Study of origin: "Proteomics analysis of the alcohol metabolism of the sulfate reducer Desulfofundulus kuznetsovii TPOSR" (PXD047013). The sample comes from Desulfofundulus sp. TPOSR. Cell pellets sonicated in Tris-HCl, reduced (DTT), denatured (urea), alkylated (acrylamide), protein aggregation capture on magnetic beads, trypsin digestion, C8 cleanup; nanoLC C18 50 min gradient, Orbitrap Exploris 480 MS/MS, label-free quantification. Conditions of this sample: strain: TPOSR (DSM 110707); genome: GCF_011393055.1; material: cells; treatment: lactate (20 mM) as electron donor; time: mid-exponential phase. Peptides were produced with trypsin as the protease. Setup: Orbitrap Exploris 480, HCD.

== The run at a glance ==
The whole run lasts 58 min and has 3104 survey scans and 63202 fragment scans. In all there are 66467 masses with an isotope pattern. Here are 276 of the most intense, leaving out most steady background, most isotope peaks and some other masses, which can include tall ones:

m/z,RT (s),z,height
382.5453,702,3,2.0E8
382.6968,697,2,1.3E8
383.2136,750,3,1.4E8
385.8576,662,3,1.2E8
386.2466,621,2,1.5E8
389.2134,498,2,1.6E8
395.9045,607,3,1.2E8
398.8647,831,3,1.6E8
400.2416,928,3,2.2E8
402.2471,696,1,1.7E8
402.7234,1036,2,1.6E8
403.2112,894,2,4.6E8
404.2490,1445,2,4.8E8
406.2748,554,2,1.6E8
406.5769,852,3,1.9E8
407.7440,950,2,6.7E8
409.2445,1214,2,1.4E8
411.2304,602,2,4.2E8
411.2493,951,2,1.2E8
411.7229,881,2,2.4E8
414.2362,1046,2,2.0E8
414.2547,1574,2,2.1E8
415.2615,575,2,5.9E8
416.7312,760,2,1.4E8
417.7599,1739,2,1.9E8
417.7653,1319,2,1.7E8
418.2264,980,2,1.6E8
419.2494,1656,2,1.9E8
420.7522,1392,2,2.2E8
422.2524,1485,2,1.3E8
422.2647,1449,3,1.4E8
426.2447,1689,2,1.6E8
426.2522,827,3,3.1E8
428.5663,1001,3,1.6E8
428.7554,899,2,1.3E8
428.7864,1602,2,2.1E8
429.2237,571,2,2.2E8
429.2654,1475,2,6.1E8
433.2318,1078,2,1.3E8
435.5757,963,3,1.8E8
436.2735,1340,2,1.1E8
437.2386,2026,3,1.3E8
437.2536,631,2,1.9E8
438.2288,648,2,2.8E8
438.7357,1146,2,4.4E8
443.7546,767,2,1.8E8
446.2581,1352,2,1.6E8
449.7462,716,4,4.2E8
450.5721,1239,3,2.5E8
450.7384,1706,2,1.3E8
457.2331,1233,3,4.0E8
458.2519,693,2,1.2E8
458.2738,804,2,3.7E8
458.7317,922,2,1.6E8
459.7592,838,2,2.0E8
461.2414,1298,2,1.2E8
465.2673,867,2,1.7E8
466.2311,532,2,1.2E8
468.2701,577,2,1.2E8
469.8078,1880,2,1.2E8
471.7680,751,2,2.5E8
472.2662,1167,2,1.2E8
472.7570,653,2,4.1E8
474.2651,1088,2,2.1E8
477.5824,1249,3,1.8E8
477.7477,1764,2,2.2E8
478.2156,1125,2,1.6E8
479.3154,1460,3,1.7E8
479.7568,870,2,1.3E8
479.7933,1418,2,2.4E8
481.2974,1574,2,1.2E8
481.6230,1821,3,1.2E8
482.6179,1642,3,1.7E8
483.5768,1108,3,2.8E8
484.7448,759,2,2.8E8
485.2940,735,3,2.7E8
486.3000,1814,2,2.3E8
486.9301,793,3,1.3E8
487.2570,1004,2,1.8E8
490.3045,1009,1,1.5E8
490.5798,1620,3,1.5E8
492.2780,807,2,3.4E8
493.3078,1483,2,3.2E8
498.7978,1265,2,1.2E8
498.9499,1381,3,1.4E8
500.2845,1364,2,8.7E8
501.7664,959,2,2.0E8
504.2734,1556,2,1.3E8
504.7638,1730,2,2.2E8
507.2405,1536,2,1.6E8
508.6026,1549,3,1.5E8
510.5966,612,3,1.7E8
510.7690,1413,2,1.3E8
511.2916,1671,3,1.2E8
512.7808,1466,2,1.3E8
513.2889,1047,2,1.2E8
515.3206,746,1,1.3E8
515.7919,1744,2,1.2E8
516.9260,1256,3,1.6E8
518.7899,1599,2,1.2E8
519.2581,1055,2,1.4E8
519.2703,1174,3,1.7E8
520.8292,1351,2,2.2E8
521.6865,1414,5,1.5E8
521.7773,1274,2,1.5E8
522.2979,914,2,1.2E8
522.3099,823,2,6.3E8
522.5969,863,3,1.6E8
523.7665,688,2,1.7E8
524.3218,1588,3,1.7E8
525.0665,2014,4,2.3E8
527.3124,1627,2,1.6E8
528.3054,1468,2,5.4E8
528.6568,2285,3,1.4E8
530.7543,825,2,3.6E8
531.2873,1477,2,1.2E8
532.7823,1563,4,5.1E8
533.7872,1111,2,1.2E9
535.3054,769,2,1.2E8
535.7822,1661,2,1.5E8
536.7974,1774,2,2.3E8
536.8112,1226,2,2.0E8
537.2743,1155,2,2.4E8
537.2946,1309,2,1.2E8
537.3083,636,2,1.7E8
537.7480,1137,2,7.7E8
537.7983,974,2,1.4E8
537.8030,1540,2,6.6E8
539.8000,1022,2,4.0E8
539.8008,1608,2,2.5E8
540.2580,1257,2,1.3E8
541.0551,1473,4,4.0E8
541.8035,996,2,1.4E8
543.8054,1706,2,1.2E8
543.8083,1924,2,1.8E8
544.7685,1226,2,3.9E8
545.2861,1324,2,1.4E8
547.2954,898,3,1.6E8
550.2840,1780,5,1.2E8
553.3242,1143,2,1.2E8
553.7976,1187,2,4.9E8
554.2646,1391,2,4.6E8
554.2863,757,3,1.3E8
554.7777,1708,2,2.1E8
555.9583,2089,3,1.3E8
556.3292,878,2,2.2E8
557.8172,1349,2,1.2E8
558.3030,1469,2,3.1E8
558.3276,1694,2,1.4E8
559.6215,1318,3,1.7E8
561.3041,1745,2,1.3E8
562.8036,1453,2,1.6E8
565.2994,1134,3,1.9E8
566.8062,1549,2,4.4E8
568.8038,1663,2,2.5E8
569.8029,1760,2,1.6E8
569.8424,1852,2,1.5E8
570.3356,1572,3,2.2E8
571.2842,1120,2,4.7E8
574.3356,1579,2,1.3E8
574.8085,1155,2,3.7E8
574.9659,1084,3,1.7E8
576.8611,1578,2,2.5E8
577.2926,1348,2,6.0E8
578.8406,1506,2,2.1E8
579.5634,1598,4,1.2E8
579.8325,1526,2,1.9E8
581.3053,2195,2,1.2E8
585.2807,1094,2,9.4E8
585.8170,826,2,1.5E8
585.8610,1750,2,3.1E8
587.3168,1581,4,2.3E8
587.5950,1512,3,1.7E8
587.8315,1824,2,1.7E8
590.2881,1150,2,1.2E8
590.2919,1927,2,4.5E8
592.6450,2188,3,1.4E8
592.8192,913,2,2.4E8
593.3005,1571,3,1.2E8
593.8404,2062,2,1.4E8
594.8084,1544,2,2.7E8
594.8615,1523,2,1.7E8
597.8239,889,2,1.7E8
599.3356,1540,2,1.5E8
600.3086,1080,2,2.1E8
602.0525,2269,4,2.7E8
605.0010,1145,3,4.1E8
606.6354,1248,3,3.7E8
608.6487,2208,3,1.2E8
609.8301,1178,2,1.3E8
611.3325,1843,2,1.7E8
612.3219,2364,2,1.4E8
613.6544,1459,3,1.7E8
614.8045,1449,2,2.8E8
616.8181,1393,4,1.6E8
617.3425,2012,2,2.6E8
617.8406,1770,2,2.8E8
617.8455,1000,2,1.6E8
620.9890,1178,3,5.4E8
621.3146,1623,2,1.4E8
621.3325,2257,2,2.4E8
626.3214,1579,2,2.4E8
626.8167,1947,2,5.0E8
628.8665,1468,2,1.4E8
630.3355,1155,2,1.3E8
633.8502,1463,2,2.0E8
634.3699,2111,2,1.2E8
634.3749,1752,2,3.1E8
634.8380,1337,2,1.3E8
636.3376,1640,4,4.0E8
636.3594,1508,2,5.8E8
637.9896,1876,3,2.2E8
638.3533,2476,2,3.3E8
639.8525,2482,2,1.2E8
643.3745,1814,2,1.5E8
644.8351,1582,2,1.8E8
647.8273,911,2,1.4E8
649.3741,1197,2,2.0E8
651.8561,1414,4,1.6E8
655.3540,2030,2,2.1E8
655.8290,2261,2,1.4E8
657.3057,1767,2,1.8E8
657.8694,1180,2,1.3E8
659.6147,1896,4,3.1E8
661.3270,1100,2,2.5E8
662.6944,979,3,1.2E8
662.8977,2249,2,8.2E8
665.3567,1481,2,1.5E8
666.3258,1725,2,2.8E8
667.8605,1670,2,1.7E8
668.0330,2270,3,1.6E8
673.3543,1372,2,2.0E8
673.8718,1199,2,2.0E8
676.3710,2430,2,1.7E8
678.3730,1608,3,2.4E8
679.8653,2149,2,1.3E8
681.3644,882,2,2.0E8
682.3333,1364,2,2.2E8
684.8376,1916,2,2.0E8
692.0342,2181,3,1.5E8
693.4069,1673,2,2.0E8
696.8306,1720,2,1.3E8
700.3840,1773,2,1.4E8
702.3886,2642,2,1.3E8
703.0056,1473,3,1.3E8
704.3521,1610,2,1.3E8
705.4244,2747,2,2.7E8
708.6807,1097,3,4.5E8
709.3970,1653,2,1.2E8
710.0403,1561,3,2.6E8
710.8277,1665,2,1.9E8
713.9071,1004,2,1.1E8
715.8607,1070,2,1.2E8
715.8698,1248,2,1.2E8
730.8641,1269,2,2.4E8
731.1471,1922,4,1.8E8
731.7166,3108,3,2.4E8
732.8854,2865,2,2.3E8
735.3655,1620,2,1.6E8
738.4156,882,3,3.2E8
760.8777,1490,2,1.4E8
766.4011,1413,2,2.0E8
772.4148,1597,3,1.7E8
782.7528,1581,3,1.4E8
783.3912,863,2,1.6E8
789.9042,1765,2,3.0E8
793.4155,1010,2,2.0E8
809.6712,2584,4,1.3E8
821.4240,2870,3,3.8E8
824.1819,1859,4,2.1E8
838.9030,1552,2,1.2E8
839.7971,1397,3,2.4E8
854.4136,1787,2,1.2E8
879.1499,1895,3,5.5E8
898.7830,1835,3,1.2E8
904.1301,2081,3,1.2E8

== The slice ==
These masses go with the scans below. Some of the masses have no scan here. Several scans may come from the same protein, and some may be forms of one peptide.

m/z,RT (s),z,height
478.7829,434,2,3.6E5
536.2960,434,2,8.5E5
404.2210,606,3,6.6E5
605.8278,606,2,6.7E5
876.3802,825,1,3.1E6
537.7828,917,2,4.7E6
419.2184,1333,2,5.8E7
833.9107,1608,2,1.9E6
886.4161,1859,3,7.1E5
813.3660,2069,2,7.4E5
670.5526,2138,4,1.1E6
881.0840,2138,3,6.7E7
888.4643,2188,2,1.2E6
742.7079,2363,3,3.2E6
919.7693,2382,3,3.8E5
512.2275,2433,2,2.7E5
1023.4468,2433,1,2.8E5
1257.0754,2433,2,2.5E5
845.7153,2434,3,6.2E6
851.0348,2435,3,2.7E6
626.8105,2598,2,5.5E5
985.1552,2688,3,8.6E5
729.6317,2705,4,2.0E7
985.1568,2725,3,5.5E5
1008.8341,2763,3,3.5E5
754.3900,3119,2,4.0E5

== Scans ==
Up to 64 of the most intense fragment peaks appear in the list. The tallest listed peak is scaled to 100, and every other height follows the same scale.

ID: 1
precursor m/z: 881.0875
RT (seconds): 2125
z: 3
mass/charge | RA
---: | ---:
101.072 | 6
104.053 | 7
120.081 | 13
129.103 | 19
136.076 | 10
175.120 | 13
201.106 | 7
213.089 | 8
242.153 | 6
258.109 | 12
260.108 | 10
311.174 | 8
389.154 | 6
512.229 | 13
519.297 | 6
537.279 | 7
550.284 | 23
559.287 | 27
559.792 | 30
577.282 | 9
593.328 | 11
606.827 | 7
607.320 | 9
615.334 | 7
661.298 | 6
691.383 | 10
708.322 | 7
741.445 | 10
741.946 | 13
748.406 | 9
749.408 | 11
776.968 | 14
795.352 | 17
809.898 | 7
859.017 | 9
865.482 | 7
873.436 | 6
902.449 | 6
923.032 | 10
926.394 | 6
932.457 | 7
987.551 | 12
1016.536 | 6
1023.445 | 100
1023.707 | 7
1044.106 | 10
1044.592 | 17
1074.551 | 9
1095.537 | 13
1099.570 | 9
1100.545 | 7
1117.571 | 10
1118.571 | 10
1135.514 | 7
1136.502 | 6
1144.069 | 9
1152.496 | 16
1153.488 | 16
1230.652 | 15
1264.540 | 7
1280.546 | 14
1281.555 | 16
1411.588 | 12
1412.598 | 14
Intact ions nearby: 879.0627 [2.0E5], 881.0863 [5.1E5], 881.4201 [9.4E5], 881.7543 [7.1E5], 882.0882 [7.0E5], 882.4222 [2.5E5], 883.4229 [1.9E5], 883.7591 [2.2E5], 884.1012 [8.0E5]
Interpretation: KAFTATAGPGNTLMQEPMSMAEAMR (99%)
What each peak is: 1023.45 (y9), 559.79 (b12²⁺ 13C), 559.29 (b12²⁺), 550.28 (b12-H2O²⁺), 795.35 (y7), 1281.56 (y11 13C), 1152.50 (y10), 1230.65 (b13), 1280.55 (y11), 1412.60 (y12 13C), 120.08 (immonium F), 512.23 (y9²⁺), 175.12 (y1), 1411.59 (y12), 258.11 (int QE), 260.11 (int MQ), 691.38 (b7), 1118.57 (b12 13C), 1117.57 (b12), 577.28 (y5), 1099.57 (b12-H2O), 607.32 (b13-NH3²⁺), 748.41 (b8), 104.05 (immonium M), 606.83 (b13-H2O²⁺), 1100.55 (b12-NH3), 708.32 (y6), 809.90 (b16²⁺), 1016.54 (b11), 389.15 (int MQE), 926.39 (y8), 519.30 (b5), 101.07 (immonium Q)

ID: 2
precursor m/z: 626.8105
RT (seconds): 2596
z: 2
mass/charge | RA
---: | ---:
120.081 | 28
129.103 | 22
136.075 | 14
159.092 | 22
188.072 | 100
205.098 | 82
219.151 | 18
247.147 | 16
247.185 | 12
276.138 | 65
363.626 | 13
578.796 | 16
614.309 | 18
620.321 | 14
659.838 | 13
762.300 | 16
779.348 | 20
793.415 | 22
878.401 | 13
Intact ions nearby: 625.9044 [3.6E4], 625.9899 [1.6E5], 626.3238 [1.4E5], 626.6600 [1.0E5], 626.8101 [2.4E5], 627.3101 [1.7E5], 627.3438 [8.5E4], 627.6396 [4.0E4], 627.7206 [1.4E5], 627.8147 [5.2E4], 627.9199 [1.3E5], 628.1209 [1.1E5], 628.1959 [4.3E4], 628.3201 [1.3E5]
Interpretation: VFMTGNEVVAW (99%)
What each peak is: 205.10 (y1), 276.14 (y2), 120.08 (immonium F), 159.09 (immonium W), 779.35 (b7), 219.15 (a2), 247.15 (b2)

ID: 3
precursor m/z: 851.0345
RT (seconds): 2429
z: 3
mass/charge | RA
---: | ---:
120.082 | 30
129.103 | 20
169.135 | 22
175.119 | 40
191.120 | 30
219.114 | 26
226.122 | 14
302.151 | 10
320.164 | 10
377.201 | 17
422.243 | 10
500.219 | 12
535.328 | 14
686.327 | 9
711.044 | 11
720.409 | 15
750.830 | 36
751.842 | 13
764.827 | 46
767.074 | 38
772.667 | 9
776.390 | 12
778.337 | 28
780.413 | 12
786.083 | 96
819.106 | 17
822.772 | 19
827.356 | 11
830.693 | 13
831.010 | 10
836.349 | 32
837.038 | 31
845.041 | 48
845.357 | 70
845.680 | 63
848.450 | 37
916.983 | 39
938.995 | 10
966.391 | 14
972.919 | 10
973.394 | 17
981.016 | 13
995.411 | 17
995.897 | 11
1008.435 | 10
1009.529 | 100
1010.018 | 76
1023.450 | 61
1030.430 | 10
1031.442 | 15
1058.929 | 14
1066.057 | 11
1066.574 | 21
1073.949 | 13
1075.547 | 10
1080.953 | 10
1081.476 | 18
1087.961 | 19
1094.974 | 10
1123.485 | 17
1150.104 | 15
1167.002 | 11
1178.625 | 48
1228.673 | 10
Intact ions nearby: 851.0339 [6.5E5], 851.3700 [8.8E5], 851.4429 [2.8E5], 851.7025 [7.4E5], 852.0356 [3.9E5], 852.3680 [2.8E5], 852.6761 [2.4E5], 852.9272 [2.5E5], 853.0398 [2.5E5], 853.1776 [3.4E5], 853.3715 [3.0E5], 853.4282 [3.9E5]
Interpretation: AFTATAGPGNTLMQEPMSMAEAMR, carrying a calcium ion in place of two protons (+37.947 Da) at an undetermined site (40%)
What each peak is: 845.36 (p-NH3³⁺), 1023.45 (y9), 845.04 (p-H2O³⁺), 175.12 (y1), 120.08 (immonium F), 191.12 (a2), 778.34 (y7-NH3), 219.11 (b2), 377.20 (y3), 966.39 (y17²⁺), 226.12 (int AGP), 827.36 (y23³⁺), 1167.00 (y22²⁺), 320.16 (b3), 1080.95 (y20²⁺), 1030.43 (y19²⁺), 302.15 (b3-H2O)

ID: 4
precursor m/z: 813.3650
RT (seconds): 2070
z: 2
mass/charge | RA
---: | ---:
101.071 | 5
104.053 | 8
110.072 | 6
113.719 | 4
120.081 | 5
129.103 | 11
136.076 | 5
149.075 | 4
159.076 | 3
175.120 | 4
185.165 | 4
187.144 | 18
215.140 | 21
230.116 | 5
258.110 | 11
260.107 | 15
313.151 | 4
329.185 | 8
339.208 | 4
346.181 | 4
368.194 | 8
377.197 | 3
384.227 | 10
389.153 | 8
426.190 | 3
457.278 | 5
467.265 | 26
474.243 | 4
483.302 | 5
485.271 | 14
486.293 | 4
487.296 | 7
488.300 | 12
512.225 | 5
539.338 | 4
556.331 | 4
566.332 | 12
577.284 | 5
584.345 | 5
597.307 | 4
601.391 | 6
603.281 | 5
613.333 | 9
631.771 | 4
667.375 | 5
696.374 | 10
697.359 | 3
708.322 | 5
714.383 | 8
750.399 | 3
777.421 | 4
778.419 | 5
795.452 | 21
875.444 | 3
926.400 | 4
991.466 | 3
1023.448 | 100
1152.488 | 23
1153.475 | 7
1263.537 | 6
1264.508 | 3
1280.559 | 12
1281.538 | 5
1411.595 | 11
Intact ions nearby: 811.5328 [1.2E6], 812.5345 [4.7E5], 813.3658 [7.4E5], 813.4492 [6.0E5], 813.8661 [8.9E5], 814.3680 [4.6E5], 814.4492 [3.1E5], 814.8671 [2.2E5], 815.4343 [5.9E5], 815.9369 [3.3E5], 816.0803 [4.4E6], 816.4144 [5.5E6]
Against scan 1, this peptide measures about 1015.53 Da lighter. Recurring here: scan 1's y5, y6, y8, y9, y9²⁺, y10, y11 and y12.
Interpretation: TLMQEPMSMAEAMR (99%)
What each peak is: 1023.45 (y9), 1152.49 (y10), 215.14 (b2), 187.14 (a2), 260.11 (int MQ), 1280.56 (y11), 258.11 (int QE), 1411.60 (y12), 389.15 (int MQE), 104.05 (immonium M), 1263.54 (y11-NH3), 708.32 (y6), 603.28 (b5), 512.23 (y9²⁺), 101.07 (immonium Q), 230.12 (int QE-CO), 577.28 (y5), 175.12 (y1), 474.24 (b4), 631.77 (y11-H2O²⁺), 346.18 (b3), 926.40 (y8), 377.20 (y3)

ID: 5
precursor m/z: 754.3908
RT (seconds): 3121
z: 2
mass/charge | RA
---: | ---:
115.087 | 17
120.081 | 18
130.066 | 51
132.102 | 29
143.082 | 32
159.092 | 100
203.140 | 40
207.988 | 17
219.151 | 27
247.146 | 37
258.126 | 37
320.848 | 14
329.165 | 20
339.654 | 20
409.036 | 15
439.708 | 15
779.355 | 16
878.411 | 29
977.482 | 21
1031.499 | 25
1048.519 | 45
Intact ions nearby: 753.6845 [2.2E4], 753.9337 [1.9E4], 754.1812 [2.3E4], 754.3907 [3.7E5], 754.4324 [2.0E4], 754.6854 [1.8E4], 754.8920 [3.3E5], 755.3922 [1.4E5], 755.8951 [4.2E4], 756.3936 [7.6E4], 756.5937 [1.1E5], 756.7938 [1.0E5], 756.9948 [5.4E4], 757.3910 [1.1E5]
Interpretation: VFMTGNEVVAWAAL (99%)
What each peak is: 159.09 (immonium W), 1048.52 (b10), 203.14 (y2), 258.13 (int AW), 247.15 (b2), 143.08 (int AA), 132.10 (y1), 878.41 (b8), 219.15 (a2), 1031.50 (b10-NH3), 977.48 (b9), 329.17 (int AWA), 120.08 (immonium F), 115.09 (int AA-CO)

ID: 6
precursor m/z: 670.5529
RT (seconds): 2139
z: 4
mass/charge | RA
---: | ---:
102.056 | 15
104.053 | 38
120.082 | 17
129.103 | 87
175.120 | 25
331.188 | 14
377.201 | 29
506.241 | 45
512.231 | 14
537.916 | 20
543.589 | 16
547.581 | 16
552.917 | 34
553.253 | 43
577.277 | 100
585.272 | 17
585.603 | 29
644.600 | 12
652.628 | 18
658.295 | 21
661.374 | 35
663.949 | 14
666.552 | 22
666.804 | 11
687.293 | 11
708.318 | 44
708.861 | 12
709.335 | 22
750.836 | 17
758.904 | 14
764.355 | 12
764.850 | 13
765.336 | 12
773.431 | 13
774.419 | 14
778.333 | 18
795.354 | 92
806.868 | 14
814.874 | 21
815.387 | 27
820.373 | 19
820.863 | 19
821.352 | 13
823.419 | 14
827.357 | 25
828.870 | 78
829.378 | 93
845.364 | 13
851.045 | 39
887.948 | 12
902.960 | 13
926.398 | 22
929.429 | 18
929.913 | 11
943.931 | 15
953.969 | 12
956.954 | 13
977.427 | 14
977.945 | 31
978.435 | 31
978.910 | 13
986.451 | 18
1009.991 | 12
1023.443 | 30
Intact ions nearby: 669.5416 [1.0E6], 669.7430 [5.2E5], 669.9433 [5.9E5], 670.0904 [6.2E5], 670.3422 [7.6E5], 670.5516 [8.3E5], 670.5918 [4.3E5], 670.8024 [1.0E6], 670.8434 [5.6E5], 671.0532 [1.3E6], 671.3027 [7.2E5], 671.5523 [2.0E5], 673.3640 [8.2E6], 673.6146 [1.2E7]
Interpretation: none found

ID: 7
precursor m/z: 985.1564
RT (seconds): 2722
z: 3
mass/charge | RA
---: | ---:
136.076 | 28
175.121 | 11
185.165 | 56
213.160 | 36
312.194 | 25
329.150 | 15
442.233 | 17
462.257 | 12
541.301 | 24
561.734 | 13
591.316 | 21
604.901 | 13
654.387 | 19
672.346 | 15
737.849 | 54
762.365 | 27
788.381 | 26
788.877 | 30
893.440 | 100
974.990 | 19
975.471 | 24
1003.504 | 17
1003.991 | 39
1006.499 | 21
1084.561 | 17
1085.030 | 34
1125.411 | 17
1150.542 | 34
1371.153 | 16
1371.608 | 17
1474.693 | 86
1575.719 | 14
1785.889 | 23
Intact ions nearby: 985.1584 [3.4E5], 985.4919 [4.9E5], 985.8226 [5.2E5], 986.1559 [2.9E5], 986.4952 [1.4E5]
Interpretation: LVAGAEIMYGYPITPQNEIMHYWTR (90%)
What each peak is: 893.44 (y14²⁺), 1474.69 (y11), 185.17 (a2), 737.85 (y11²⁺), 213.16 (b2), 1085.03 (y17²⁺), 1150.54 (y18²⁺), 788.88 (y12²⁺ 13C), 136.08 (immonium Y), 762.37 (y5), 788.38 (y12²⁺), 312.19 (int PIT), 541.30 (b6), 1785.89 (y14), 1006.50 (y7), 654.39 (b7), 974.99 (y15²⁺), 1003.50 (y16²⁺), 1371.15 (y23²⁺), 329.15 (int AGAE), 1575.72 (y12), 462.26 (y3), 175.12 (y1)

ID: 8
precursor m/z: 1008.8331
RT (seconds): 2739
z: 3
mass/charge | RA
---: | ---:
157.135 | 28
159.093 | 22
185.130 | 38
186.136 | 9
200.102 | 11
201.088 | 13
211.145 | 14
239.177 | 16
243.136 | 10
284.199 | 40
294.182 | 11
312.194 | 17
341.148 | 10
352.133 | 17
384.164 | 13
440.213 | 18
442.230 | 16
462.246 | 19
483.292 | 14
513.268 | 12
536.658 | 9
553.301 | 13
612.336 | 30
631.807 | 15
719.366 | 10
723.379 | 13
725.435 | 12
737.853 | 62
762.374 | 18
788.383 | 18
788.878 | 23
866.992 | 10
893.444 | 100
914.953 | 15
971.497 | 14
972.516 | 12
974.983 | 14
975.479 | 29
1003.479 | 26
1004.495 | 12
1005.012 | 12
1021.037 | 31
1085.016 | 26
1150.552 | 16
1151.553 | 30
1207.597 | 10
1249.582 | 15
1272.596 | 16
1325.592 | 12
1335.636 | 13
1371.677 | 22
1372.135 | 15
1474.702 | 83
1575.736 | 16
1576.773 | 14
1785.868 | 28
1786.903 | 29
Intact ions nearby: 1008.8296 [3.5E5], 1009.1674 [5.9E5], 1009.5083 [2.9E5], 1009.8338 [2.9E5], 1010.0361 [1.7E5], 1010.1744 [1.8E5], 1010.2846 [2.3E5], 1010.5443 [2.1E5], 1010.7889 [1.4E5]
Against scan 7, this peptide measures about 71.03 Da heavier. Shared peaks include that scan's y11²⁺, y12, y12²⁺, y14, y14²⁺, y15²⁺, y17²⁺ and y18²⁺. Moved by the same mass: that scan's b2 to 284.20 (b3 here), b6 to 612.34 (b7 here).
Interpretation: ALVAGAEIMYGYPITPQNEIMHYWTR (99%)
What each peak is: 893.44 (y14²⁺), 1474.70 (y11), 737.85 (y11²⁺), 284.20 (b3), 185.13 (b2), 612.34 (b7), 975.48 (y15²⁺ 13C), 157.14 (a2), 1785.87 (y14), 1085.02 (y17²⁺), 1003.48 (y16²⁺), 788.88 (y12²⁺ 13C), 159.09 (immonium W), 462.25 (y3), 762.37 (y5), 788.38 (y12²⁺), 352.13 (int MYG), 312.19 (int PIT), 1150.55 (y18²⁺), 1575.74 (y12), 1249.58 (y9), 974.98 (y15²⁺), 211.15 (int PI), 483.29 (b6), 1335.64 (y22²⁺), 201.09 (int AE), 294.18 (int PIT-H2O), 243.14 (int EI)

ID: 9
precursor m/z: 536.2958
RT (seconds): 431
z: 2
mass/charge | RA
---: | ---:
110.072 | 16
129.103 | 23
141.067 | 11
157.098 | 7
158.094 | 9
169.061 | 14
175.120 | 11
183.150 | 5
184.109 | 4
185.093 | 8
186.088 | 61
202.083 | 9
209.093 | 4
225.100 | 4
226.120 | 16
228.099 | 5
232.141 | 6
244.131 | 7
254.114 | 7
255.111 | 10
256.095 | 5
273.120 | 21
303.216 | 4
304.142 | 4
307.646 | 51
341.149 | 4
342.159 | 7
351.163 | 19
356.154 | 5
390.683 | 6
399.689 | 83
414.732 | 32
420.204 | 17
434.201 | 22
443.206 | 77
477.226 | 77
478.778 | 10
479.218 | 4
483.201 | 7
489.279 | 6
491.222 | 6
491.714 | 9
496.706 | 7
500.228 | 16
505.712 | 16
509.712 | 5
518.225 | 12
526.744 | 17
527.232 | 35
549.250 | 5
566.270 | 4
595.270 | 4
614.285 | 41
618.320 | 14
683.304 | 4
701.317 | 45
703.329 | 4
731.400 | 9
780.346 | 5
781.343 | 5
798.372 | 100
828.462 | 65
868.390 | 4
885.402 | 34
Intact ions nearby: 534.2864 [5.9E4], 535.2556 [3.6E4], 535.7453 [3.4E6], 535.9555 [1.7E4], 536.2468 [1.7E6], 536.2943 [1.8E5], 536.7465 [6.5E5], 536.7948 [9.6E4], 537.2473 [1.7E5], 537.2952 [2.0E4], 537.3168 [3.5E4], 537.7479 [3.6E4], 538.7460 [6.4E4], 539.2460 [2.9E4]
Interpretation: DKPIEGEKR (99%)
What each peak is: 828.46 (y7), 414.73 (y7²⁺), 226.12 (b2-H2O), 618.32 (y5), 175.12 (y1), 478.78 (y8²⁺), 731.40 (y6), 158.09 (y1-NH3), 244.13 (b2), 489.28 (y4), 303.22 (y2)

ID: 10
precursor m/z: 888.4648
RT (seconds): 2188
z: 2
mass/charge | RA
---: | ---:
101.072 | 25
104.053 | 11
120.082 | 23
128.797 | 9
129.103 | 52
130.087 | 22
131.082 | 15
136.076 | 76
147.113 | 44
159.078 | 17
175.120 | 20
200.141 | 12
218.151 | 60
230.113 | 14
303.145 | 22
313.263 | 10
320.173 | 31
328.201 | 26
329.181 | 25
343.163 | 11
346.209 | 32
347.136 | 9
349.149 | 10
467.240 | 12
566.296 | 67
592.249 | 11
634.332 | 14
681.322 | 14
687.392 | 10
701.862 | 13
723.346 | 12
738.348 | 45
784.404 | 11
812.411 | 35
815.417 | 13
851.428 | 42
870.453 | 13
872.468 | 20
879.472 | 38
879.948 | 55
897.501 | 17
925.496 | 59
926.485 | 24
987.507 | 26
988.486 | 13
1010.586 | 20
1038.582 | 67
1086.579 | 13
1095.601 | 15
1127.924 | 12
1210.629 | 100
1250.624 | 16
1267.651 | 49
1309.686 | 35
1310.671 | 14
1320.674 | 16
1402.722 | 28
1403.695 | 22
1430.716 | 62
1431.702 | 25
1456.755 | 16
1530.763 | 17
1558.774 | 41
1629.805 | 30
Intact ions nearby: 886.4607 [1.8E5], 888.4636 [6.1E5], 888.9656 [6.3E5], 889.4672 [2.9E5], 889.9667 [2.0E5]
Interpretation: unassigned

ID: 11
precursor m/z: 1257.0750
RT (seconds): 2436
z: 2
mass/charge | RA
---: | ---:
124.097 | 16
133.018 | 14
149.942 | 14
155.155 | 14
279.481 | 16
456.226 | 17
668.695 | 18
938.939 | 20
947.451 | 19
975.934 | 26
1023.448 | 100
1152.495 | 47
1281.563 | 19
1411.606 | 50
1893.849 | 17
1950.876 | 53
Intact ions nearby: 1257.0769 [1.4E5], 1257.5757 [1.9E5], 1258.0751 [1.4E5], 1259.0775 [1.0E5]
Against scan 1, the neutral mass is about 128.11 Da lighter. Shared peaks include that scan's y9, y10 and y12.
Interpretation: AFTATAGPGNTLMQEPMSMAEAMR (60%)
What each peak is: 1023.45 (y9), 1950.88 (y18), 1411.61 (y12), 1152.50 (y10), 975.93 (y18²⁺), 1893.85 (y17)

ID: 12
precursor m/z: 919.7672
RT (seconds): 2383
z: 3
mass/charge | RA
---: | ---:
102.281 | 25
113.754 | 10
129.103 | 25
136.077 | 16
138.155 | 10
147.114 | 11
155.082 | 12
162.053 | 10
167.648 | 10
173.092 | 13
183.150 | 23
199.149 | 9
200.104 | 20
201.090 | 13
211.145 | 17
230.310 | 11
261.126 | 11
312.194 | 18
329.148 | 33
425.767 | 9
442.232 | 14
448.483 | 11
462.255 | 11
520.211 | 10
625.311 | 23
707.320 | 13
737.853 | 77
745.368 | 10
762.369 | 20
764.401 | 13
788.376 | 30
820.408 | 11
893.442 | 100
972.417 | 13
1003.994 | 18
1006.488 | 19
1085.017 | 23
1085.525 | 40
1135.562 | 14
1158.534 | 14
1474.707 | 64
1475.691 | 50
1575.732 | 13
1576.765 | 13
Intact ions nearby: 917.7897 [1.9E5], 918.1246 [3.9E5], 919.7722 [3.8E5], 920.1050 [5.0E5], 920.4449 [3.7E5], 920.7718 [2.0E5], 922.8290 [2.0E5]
Relative to scan 7, the neutral mass is about 196.17 Da lighter. The peaks in common include that scan's y5, y7, y11, y11²⁺, y12, y12²⁺, y14²⁺ and y17²⁺.
Interpretation: AGAEIM[+15.9949]YGYPITPQNEIMHYWTR (99%)
What each peak is: 893.44 (y14²⁺), 737.85 (y11²⁺), 1474.71 (y11), 1085.53 (y17²⁺ 13C), 329.15 (b4), 788.38 (y12²⁺), 625.31 (y4), 1085.02 (y17²⁺), 183.15 (int PI-CO), 200.10 (b3), 762.37 (y5), 1006.49 (y7), 312.19 (int PIT), 211.15 (int PI), 136.08 (immonium Y), 1158.53 (y18²⁺), 442.23 (b5), 972.42 (b9), 1575.73 (y12), 261.13 (int IM[+15.9949]), 462.26 (y3)

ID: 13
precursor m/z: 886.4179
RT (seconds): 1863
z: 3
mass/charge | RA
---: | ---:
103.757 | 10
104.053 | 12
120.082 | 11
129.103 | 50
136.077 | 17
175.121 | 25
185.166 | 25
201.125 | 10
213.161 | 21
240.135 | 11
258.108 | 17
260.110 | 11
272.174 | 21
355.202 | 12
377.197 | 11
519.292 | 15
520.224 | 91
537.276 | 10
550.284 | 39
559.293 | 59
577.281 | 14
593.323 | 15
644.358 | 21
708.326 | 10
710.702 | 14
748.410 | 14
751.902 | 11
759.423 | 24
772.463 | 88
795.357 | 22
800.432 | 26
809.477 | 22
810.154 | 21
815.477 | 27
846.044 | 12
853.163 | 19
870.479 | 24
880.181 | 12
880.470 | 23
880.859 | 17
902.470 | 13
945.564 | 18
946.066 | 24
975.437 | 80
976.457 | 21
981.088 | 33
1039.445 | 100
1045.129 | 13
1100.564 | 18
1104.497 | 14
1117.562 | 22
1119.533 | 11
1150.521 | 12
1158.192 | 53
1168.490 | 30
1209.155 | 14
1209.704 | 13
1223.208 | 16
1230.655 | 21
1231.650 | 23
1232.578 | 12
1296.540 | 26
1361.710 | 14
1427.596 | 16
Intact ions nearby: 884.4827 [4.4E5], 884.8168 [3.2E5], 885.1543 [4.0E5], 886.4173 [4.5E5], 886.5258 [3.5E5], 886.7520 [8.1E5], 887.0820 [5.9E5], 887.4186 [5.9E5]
Against scan 1, this peptide measures about 15.99 Da heavier. Recurring here: scan 1's b8, b12, b12²⁺, b13, y1, y5, y6 and y7. Shifted by that mass, divided by the ion's charge: that scan's y9 to 1039.45, y9²⁺ to 520.22, y10 to 1168.49, y11 to 1296.54, y12 to 1427.60.
Interpretation: KAFTATAGPGNTLMQEPM[+15.9949]SMAEAMR (99%)
What each peak is: 1039.45 (y9), 520.22 (y9²⁺), 975.44 (y18-NH3²⁺), 559.29 (b12²⁺), 550.28 (b12-H2O²⁺), 1168.49 (y10), 1296.54 (y11), 175.12 (y1), 1231.65 (b13 13C), 795.36 (y7), 1117.56 (b12), 1230.66 (b13), 1100.56 (b12-NH3), 1427.60 (y12), 519.29 (b5), 748.41 (b8), 1361.71 (b14), 577.28 (y5), 1104.50 (y10-CH4SO), 902.47 (b10), 104.05 (immonium M), 377.20 (y3), 120.08 (immonium F), 708.33 (y6)

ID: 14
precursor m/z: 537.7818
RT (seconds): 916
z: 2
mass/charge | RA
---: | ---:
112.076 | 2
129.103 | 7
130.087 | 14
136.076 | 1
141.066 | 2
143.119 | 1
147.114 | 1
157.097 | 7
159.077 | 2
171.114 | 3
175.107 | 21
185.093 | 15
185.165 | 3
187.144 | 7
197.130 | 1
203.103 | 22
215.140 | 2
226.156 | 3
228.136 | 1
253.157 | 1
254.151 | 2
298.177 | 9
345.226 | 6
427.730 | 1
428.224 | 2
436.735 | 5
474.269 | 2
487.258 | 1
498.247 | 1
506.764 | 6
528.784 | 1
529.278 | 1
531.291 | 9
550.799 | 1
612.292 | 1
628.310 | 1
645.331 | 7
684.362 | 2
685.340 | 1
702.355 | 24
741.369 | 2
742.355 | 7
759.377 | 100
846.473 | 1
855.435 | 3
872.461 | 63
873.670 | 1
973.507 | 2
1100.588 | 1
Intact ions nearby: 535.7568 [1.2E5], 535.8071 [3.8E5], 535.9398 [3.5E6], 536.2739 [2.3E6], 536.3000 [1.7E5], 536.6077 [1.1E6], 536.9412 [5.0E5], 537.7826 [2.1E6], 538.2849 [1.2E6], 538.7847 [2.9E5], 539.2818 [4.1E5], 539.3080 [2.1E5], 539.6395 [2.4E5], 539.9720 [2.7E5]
Interpretation: TTLGGNGEGLR (99%)
What each peak is: 759.38 (y8), 872.46 (y9), 702.36 (y7), 203.10 (b2), 175.11 (a2), 185.09 (b2-H2O), 531.29 (y5), 298.18 (b3-H2O), 187.14 (int TL-CO), 645.33 (y6), 742.36 (y8-NH3), 345.23 (y3), 436.74 (y9²⁺), 171.11 (int LG), 855.44 (y9-NH3), 973.51 (y10), 428.22 (y9-NH3²⁺), 474.27 (y4), 215.14 (int TL), 741.37 (y8-H2O), 143.12 (int LG-CO), 487.26 (y10²⁺), 427.73 (y9-H2O²⁺), 628.31 (y6-NH3), 228.14 (int LGG), 197.13 (int TL-H2O)

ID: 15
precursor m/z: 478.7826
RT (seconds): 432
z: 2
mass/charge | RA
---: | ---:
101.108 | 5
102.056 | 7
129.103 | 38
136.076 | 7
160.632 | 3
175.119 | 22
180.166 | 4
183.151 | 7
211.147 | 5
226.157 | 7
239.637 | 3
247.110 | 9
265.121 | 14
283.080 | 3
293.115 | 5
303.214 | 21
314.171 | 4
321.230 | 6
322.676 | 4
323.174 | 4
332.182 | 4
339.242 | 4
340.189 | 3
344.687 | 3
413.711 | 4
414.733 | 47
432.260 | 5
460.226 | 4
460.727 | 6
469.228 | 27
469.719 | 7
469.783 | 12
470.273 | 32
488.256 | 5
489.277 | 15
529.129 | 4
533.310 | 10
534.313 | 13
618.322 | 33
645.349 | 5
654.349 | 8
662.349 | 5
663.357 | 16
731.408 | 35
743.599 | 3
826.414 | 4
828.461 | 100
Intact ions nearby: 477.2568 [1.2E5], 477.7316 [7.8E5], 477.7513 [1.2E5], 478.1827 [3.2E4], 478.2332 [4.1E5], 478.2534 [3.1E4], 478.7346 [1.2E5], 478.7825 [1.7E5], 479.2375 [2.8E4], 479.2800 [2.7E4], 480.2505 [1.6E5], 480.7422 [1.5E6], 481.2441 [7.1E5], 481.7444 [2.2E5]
Relative to scan 9, the neutral mass is about 115.03 Da lighter. The two peak together, so the shorter may have broken off the longer in the ion source. Recurring here: scan 9's y1, y2, y4, y5, y6, y7 and y7²⁺.
Interpretation: KPIEGEKR (99%)
What each peak is: 828.46 (y7), 414.73 (y7²⁺), 731.41 (y6), 618.32 (y5), 470.27 (p-NH3²⁺), 175.12 (y1), 303.21 (y2), 489.28 (y4), 469.78 (p-H2O²⁺), 654.35 (b6), 102.06 (immonium E), 183.15 (int PI-CO), 226.16 (b2), 321.23 (b3-H2O), 432.26 (y3), 211.15 (int PI), 101.11 (a1), 339.24 (b3), 340.19 (int PIE)

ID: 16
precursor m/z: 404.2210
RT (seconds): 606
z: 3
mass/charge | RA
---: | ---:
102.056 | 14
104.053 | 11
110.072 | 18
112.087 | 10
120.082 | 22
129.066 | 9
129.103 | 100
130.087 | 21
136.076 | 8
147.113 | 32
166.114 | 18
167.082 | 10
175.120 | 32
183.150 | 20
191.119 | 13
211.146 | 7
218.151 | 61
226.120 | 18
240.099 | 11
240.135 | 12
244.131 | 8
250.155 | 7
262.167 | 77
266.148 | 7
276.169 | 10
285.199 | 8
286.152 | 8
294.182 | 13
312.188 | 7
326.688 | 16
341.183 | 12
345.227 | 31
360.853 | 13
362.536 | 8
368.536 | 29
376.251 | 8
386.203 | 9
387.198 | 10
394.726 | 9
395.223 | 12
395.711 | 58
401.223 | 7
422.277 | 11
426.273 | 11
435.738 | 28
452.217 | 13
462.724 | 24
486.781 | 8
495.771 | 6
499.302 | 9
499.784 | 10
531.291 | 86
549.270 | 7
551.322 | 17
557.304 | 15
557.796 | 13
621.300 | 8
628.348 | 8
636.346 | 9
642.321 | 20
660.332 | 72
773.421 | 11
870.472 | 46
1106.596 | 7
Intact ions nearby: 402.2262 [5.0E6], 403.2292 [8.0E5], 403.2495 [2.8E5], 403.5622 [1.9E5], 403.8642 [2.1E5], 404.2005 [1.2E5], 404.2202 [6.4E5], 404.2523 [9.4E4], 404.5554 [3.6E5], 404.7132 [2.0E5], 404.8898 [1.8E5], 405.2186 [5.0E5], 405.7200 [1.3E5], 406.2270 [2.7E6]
Interpretation: PDKPIEGEK[+42.0106]R (99%)
What each peak is: 531.29 (y4), 660.33 (y5), 870.47 (y7), 175.12 (y1), 345.23 (y2), 435.74 (y7²⁺), 642.32 (y5-H2O), 551.32 (b5), 557.30 (y9²⁺), 102.06 (immonium E), 341.18 (b3), 773.42 (y6), 499.78 (y8²⁺), 112.09 (immonium R-NH3), 266.15 (y4²⁺)

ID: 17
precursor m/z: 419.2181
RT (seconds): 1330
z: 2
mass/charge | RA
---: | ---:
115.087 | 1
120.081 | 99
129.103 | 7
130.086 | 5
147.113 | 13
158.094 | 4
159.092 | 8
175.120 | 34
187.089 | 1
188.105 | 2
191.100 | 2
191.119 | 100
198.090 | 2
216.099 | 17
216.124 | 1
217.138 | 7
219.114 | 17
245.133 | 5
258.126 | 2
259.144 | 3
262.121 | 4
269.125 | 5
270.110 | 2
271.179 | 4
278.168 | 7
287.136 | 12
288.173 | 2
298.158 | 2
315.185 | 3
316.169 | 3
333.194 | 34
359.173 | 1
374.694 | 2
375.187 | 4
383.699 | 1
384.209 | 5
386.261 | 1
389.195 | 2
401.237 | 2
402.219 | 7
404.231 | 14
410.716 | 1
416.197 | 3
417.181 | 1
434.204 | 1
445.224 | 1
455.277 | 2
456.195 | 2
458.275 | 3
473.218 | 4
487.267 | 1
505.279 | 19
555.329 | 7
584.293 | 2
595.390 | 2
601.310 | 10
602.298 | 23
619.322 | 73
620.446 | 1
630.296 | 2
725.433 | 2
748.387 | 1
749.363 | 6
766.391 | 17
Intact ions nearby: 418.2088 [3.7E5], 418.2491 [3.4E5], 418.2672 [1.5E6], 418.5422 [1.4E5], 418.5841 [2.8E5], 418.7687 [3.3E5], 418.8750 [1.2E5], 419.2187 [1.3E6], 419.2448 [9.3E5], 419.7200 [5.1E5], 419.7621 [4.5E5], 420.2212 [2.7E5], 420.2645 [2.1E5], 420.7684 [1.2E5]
Interpretation: AFNTAWK (99%)
What each peak is: 191.12 (a2), 120.08 (immonium F), 619.32 (y5), 333.19 (y2), 602.30 (y5-NH3), 505.28 (y4), 219.11 (b2), 216.10 (int NT), 766.39 (y6), 404.23 (y3), 147.11 (y1), 287.14 (int NTA), 601.31 (y5-H2O), 159.09 (immonium W), 129.10 (y1-H2O), 749.36 (y6-NH3), 269.13 (int NTA-H2O), 130.09 (y1-NH3), 375.19 (y6-NH3²⁺), 262.12 (int FN), 473.22 (int NTAW), 316.17 (y2-NH3), 315.19 (y2-H2O), 416.20 (b4-H2O), 198.09 (int NT-H2O), 374.69 (y6-H2O²⁺), 258.13 (int AW), 188.11 (int NT-CO), 487.27 (y4-H2O), 359.17 (int TAW), 383.70 (y6²⁺), 434.20 (b4), 417.18 (b4-NH3), 748.39 (y6-H2O)

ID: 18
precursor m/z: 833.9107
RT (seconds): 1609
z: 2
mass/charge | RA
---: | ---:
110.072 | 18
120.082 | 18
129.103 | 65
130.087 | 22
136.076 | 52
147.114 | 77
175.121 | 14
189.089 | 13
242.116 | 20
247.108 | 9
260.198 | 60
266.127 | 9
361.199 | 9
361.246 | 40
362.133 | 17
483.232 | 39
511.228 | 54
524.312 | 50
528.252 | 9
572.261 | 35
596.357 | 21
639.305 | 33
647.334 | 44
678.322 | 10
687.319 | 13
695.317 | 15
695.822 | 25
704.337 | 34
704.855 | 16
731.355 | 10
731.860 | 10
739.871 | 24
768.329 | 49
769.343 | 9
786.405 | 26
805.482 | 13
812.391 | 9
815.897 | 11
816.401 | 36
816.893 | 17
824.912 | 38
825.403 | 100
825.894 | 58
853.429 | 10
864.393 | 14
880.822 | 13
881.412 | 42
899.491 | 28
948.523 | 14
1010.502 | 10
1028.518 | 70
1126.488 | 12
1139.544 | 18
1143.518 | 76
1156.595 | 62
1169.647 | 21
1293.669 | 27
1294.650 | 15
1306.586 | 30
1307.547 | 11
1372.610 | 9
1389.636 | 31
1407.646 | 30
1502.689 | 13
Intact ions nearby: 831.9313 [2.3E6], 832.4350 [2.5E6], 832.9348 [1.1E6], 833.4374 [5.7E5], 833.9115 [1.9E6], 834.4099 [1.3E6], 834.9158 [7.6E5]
Interpretation: STANHQELFDYTIK (99%)
What each peak is: 825.40 (p-NH3²⁺), 147.11 (y1), 1143.52 (b10), 1028.52 (y8), 129.10 (y1-H2O), 1156.60 (y9), 260.20 (y2), 511.23 (b5), 136.08 (immonium Y), 524.31 (y4), 768.33 (b7), 647.33 (y10²⁺), 881.41 (b8), 361.25 (y3), 483.23 (a5), 824.91 (p-H2O²⁺), 572.26 (b10²⁺), 1389.64 (b12-H2O), 1306.59 (b11), 1407.65 (b12), 899.49 (y7), 1293.67 (y10), 786.41 (y6), 695.82 (b12-H2O²⁺ 13C), 739.87 (y12²⁺), 130.09 (y1-NH3), 242.12 (b3-H2O), 110.07 (immonium H), 120.08 (immonium F), 695.32 (b12-H2O²⁺), 864.39 (b8-NH3), 1502.69 (b13-H2O), 189.09 (b2), 1126.49 (b10-NH3), 731.86 (y12-NH3²⁺ 13C), 731.36 (y12-NH3²⁺), 266.13 (int HQ)

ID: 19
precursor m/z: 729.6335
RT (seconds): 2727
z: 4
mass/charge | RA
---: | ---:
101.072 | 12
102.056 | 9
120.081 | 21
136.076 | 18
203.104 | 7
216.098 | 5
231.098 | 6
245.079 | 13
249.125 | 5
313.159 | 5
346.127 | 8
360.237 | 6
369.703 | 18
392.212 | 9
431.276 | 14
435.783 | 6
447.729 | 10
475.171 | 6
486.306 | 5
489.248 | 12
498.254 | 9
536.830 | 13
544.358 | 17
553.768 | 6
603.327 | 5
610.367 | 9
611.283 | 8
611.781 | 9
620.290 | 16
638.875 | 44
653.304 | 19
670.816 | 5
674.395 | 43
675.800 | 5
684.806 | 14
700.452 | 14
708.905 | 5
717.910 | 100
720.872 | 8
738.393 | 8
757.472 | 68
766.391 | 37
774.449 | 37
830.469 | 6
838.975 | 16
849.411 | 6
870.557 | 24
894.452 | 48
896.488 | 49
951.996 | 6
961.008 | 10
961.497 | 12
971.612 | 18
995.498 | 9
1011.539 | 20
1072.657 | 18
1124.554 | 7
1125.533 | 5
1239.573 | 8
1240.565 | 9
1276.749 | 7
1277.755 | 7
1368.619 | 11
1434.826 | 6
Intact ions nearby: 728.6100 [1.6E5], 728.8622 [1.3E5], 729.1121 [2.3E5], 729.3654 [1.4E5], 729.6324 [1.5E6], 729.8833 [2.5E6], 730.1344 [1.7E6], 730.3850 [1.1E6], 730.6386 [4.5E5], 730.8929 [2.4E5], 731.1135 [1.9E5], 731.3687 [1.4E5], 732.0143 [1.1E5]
Interpretation: unknown

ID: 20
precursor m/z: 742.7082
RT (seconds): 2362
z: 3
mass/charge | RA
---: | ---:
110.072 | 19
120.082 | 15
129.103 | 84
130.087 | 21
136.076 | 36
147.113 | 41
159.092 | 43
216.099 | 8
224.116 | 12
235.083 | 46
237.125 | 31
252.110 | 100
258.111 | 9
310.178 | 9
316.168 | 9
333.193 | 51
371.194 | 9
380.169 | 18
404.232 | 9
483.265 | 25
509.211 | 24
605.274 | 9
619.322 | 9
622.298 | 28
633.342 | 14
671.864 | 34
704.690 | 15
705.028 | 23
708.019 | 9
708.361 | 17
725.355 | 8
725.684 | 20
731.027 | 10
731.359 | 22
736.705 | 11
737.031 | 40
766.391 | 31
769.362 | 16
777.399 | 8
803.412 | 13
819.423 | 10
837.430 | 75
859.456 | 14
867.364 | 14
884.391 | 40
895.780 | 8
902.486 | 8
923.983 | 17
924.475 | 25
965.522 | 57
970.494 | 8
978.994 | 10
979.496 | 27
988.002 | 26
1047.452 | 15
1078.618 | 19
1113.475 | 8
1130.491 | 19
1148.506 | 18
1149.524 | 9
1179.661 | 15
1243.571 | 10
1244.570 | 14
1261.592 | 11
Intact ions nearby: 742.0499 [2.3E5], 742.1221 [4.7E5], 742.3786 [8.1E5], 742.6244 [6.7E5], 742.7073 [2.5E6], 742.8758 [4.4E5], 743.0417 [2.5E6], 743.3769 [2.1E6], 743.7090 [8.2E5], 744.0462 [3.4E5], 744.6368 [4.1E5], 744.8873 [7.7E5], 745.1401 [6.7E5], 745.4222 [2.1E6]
Compared with scan 17, this peptide measures about 1388.68 Da heavier. Shared peaks include scan 17's y1, y2, y3, y5 and y6.
Interpretation: NHQELFDYTIKAFNTAWK (99%)
What each peak is: 252.11 (b2), 129.10 (y1-H2O), 837.43 (y7), 965.52 (y8), 333.19 (y2), 235.08 (b2-NH3), 159.09 (immonium W), 147.11 (y1), 737.03 (p-NH3³⁺), 884.39 (b7), 136.08 (immonium Y), 671.86 (y11²⁺), 766.39 (y6), 622.30 (b5), 979.50 (y16-NH3²⁺), 988.00 (y16²⁺), 483.27 (y8²⁺), 509.21 (b4), 705.03 (y17³⁺ 13C), 130.09 (y1-NH3), 110.07 (immonium H), 1078.62 (y9), 1130.49 (b9-H2O), 380.17 (b3), 1148.51 (b9), 923.98 (y15²⁺), 769.36 (b6), 1179.66 (y10), 120.08 (immonium F), 704.69 (y17³⁺), 1047.45 (b8), 867.36 (b7-NH3), 859.46 (y14²⁺), 1244.57 (b10-NH3), 224.12 (a2), 736.71 (p-H2O³⁺), 1261.59 (b10), 1243.57 (b10-H2O), 819.42 (y7-H2O), 978.99 (y16-H2O²⁺), 258.11 (int QE), 619.32 (y5), 316.17 (y2-NH3), 605.27 (b5-NH3), 404.23 (y3), 371.19 (int QEL), 216.10 (int NT)

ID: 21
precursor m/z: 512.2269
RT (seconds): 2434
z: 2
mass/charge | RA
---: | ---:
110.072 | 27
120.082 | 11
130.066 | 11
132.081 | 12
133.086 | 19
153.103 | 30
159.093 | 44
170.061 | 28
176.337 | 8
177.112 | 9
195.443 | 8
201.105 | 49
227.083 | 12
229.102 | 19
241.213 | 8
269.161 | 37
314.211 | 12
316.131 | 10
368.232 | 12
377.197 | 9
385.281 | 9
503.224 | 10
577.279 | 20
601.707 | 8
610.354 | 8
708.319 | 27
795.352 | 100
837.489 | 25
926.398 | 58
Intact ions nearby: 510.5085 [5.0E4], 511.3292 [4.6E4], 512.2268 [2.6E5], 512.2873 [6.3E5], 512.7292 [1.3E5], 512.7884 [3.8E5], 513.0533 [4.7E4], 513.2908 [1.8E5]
Compared with scan 4, this peptide measures about 602.28 Da lighter. Shared peaks include scan 4's y3, y5, y6 and y8.
Interpretation: PMSMAEAMR (99%)
What each peak is: 795.35 (y7), 926.40 (y8), 201.11 (a2), 708.32 (y6), 577.28 (y5), 229.10 (b2), 503.22 (p-H2O²⁺), 316.13 (b3), 377.20 (y3)

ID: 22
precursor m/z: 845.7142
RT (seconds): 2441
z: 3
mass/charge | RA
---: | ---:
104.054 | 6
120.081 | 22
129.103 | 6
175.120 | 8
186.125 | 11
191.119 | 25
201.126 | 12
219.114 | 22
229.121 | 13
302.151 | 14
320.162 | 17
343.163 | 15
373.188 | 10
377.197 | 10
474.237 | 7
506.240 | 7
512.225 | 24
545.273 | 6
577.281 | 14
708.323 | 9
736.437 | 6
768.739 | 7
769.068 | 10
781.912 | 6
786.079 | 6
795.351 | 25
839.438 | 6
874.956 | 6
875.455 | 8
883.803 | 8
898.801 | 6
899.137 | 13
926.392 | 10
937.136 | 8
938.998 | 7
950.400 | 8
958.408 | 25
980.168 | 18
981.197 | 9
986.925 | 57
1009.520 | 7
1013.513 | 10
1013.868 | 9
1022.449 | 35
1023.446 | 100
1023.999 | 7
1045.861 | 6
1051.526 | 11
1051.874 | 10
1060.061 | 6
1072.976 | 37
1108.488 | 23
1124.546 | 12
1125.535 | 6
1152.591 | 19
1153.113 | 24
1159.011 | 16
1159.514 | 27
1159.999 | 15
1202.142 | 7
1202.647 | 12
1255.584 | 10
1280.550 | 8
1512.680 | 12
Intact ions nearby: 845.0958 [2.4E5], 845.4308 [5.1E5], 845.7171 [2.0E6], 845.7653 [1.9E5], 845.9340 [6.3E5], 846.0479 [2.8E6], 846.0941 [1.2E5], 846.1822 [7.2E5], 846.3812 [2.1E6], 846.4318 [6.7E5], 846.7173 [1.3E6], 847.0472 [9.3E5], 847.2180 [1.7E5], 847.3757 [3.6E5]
Interpretation: no confident match

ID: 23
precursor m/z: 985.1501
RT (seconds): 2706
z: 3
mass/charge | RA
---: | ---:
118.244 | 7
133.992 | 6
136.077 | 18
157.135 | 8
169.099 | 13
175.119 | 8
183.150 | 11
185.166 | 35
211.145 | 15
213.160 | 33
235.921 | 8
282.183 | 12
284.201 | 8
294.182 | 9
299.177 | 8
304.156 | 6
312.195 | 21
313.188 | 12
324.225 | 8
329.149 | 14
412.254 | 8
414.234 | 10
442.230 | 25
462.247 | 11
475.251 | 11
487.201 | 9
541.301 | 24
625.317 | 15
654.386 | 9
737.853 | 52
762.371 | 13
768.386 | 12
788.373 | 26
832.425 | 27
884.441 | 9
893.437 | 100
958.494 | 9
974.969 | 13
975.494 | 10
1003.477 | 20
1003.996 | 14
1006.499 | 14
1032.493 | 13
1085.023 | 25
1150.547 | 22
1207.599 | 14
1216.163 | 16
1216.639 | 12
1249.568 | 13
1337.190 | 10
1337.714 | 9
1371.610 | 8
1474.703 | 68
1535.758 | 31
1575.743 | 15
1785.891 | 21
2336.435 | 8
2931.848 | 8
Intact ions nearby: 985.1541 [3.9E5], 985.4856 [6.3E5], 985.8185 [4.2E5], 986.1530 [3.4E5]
Same precursor as scan 7 and at about the same time. The peaks in common include scan 7's y11²⁺, y12, y12²⁺, y14, y14²⁺, y15²⁺, y17²⁺ and y18²⁺.
Interpretation: LVAGAEIMYGYPITPQNEIMHYWTR (90%)
What each peak is: 893.44 (y14²⁺), 1474.70 (y11), 737.85 (y11²⁺), 185.17 (a2), 213.16 (b2), 788.37 (y12²⁺), 1085.02 (y17²⁺), 541.30 (b6), 1150.55 (y18²⁺), 312.20 (int PIT), 1785.89 (y14), 1003.48 (y16²⁺), 136.08 (immonium Y), 625.32 (y4), 1575.74 (y12), 211.15 (int PI), 1006.50 (y7), 329.15 (int AGAE), 974.97 (y15²⁺), 1249.57 (y9), 762.37 (y5), 183.15 (int PI-CO), 462.25 (y3), 294.18 (int PIT-H2O), 884.44 (y14-H2O²⁺), 654.39 (b7), 284.20 (b3), 175.12 (y1), 412.25 (b5), 304.16 (y4-H2O²⁺)

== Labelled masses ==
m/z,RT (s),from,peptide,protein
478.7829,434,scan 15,KPIEGEKR,2-oxoglutarate ferredoxin oxidoreductase subunit alpha (A0A1M6HUB1)
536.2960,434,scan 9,DKPIEGEKR,2-oxoglutarate ferredoxin oxidoreductase subunit alpha (A0A1M6HUB1)
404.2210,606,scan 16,PDKPIEGEK[+42.0106]R,2-oxoglutarate ferredoxin oxidoreductase subunit alpha (A0A1M6HUB1)
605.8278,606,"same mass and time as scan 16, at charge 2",PDKPIEGEK[+42.0106]R,2-oxoglutarate ferredoxin oxidoreductase subunit alpha (A0A1M6HUB1)
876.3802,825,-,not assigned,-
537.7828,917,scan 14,TTLGGNGEGLR,2-oxoglutarate ferredoxin oxidoreductase subunit alpha (A0A1M6HUB1)
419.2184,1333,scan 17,AFNTAWK,2-oxoglutarate ferredoxin oxidoreductase subunit alpha (A0A1M6HUB1)
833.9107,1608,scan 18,STANHQELFDYTIK,2-oxoglutarate ferredoxin oxidoreductase subunit alpha (A0A1M6HUB1)
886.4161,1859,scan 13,KAFTATAGPGNTLMQEPM[+15.9949]SMAEAMR,2-oxoglutarate ferredoxin oxidoreductase subunit alpha (A0A1M6HUB1)
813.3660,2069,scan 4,TLMQEPMSMAEAMR,2-oxoglutarate ferredoxin oxidoreductase subunit alpha (A0A1M6HUB1)
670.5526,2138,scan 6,not assigned,-
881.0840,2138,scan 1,KAFTATAGPGNTLMQEPMSMAEAMR,2-oxoglutarate ferredoxin oxidoreductase subunit alpha (A0A1M6HUB1)
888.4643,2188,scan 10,not assigned,-
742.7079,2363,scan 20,NHQELFDYTIKAFNTAWK,2-oxoglutarate ferredoxin oxidoreductase subunit alpha (A0A1M6HUB1)
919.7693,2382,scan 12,AGAEIM[+15.9949]YGYPITPQNEIMHYWTR,2-oxoglutarate ferredoxin oxidoreductase subunit alpha (A0A1M6HUB1)
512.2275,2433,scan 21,PMSMAEAMR,2-oxoglutarate ferredoxin oxidoreductase subunit alpha (A0A1M6HUB1)
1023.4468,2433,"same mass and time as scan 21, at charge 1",PMSMAEAMR,2-oxoglutarate ferredoxin oxidoreductase subunit alpha (A0A1M6HUB1)
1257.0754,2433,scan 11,AFTATAGPGNTLMQEPMSMAEAMR (uncertain),"2-oxoglutarate ferredoxin oxidoreductase subunit alpha (A0A1M6HUB1), if the peptide is right"
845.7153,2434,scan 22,not assigned,-
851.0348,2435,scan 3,"AFTATAGPGNTLMQEPMSMAEAMR and a calcium ion in place of two protons (+37.947 Da), position not fixed by the fragments (only a guess)","2-oxoglutarate ferredoxin oxidoreductase subunit alpha (A0A1M6HUB1), if the peptide is right"
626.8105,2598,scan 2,VFMTGNEVVAW,2-oxoglutarate ferredoxin oxidoreductase subunit alpha (A0A1M6HUB1)
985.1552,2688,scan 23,LVAGAEIMYGYPITPQNEIMHYWTR,2-oxoglutarate ferredoxin oxidoreductase subunit alpha (A0A1M6HUB1)
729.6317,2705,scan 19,not assigned,-
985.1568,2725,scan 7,LVAGAEIMYGYPITPQNEIMHYWTR,2-oxoglutarate ferredoxin oxidoreductase subunit alpha (A0A1M6HUB1)
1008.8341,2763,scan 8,ALVAGAEIMYGYPITPQNEIMHYWTR,2-oxoglutarate ferredoxin oxidoreductase subunit alpha (A0A1M6HUB1)
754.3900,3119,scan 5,VFMTGNEVVAWAAL,2-oxoglutarate ferredoxin oxidoreductase subunit alpha (A0A1M6HUB1)

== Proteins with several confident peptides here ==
- Scans 1, 2, 4, 5, 7, 8, 9, 12, 13, 14, 15, 16, 17, 18, 20, 21 and 23: 15 peptides of 2-oxoglutarate ferredoxin oxidoreductase subunit alpha (SAMN02745219_02100, A0A1M6HUB1, Desulfofundulus thermosubterraneus). These scans cover residues 2-49, 80-104, 132-142 and 146-166 of its 362 residues. Scans 3 and 11 may belong here too.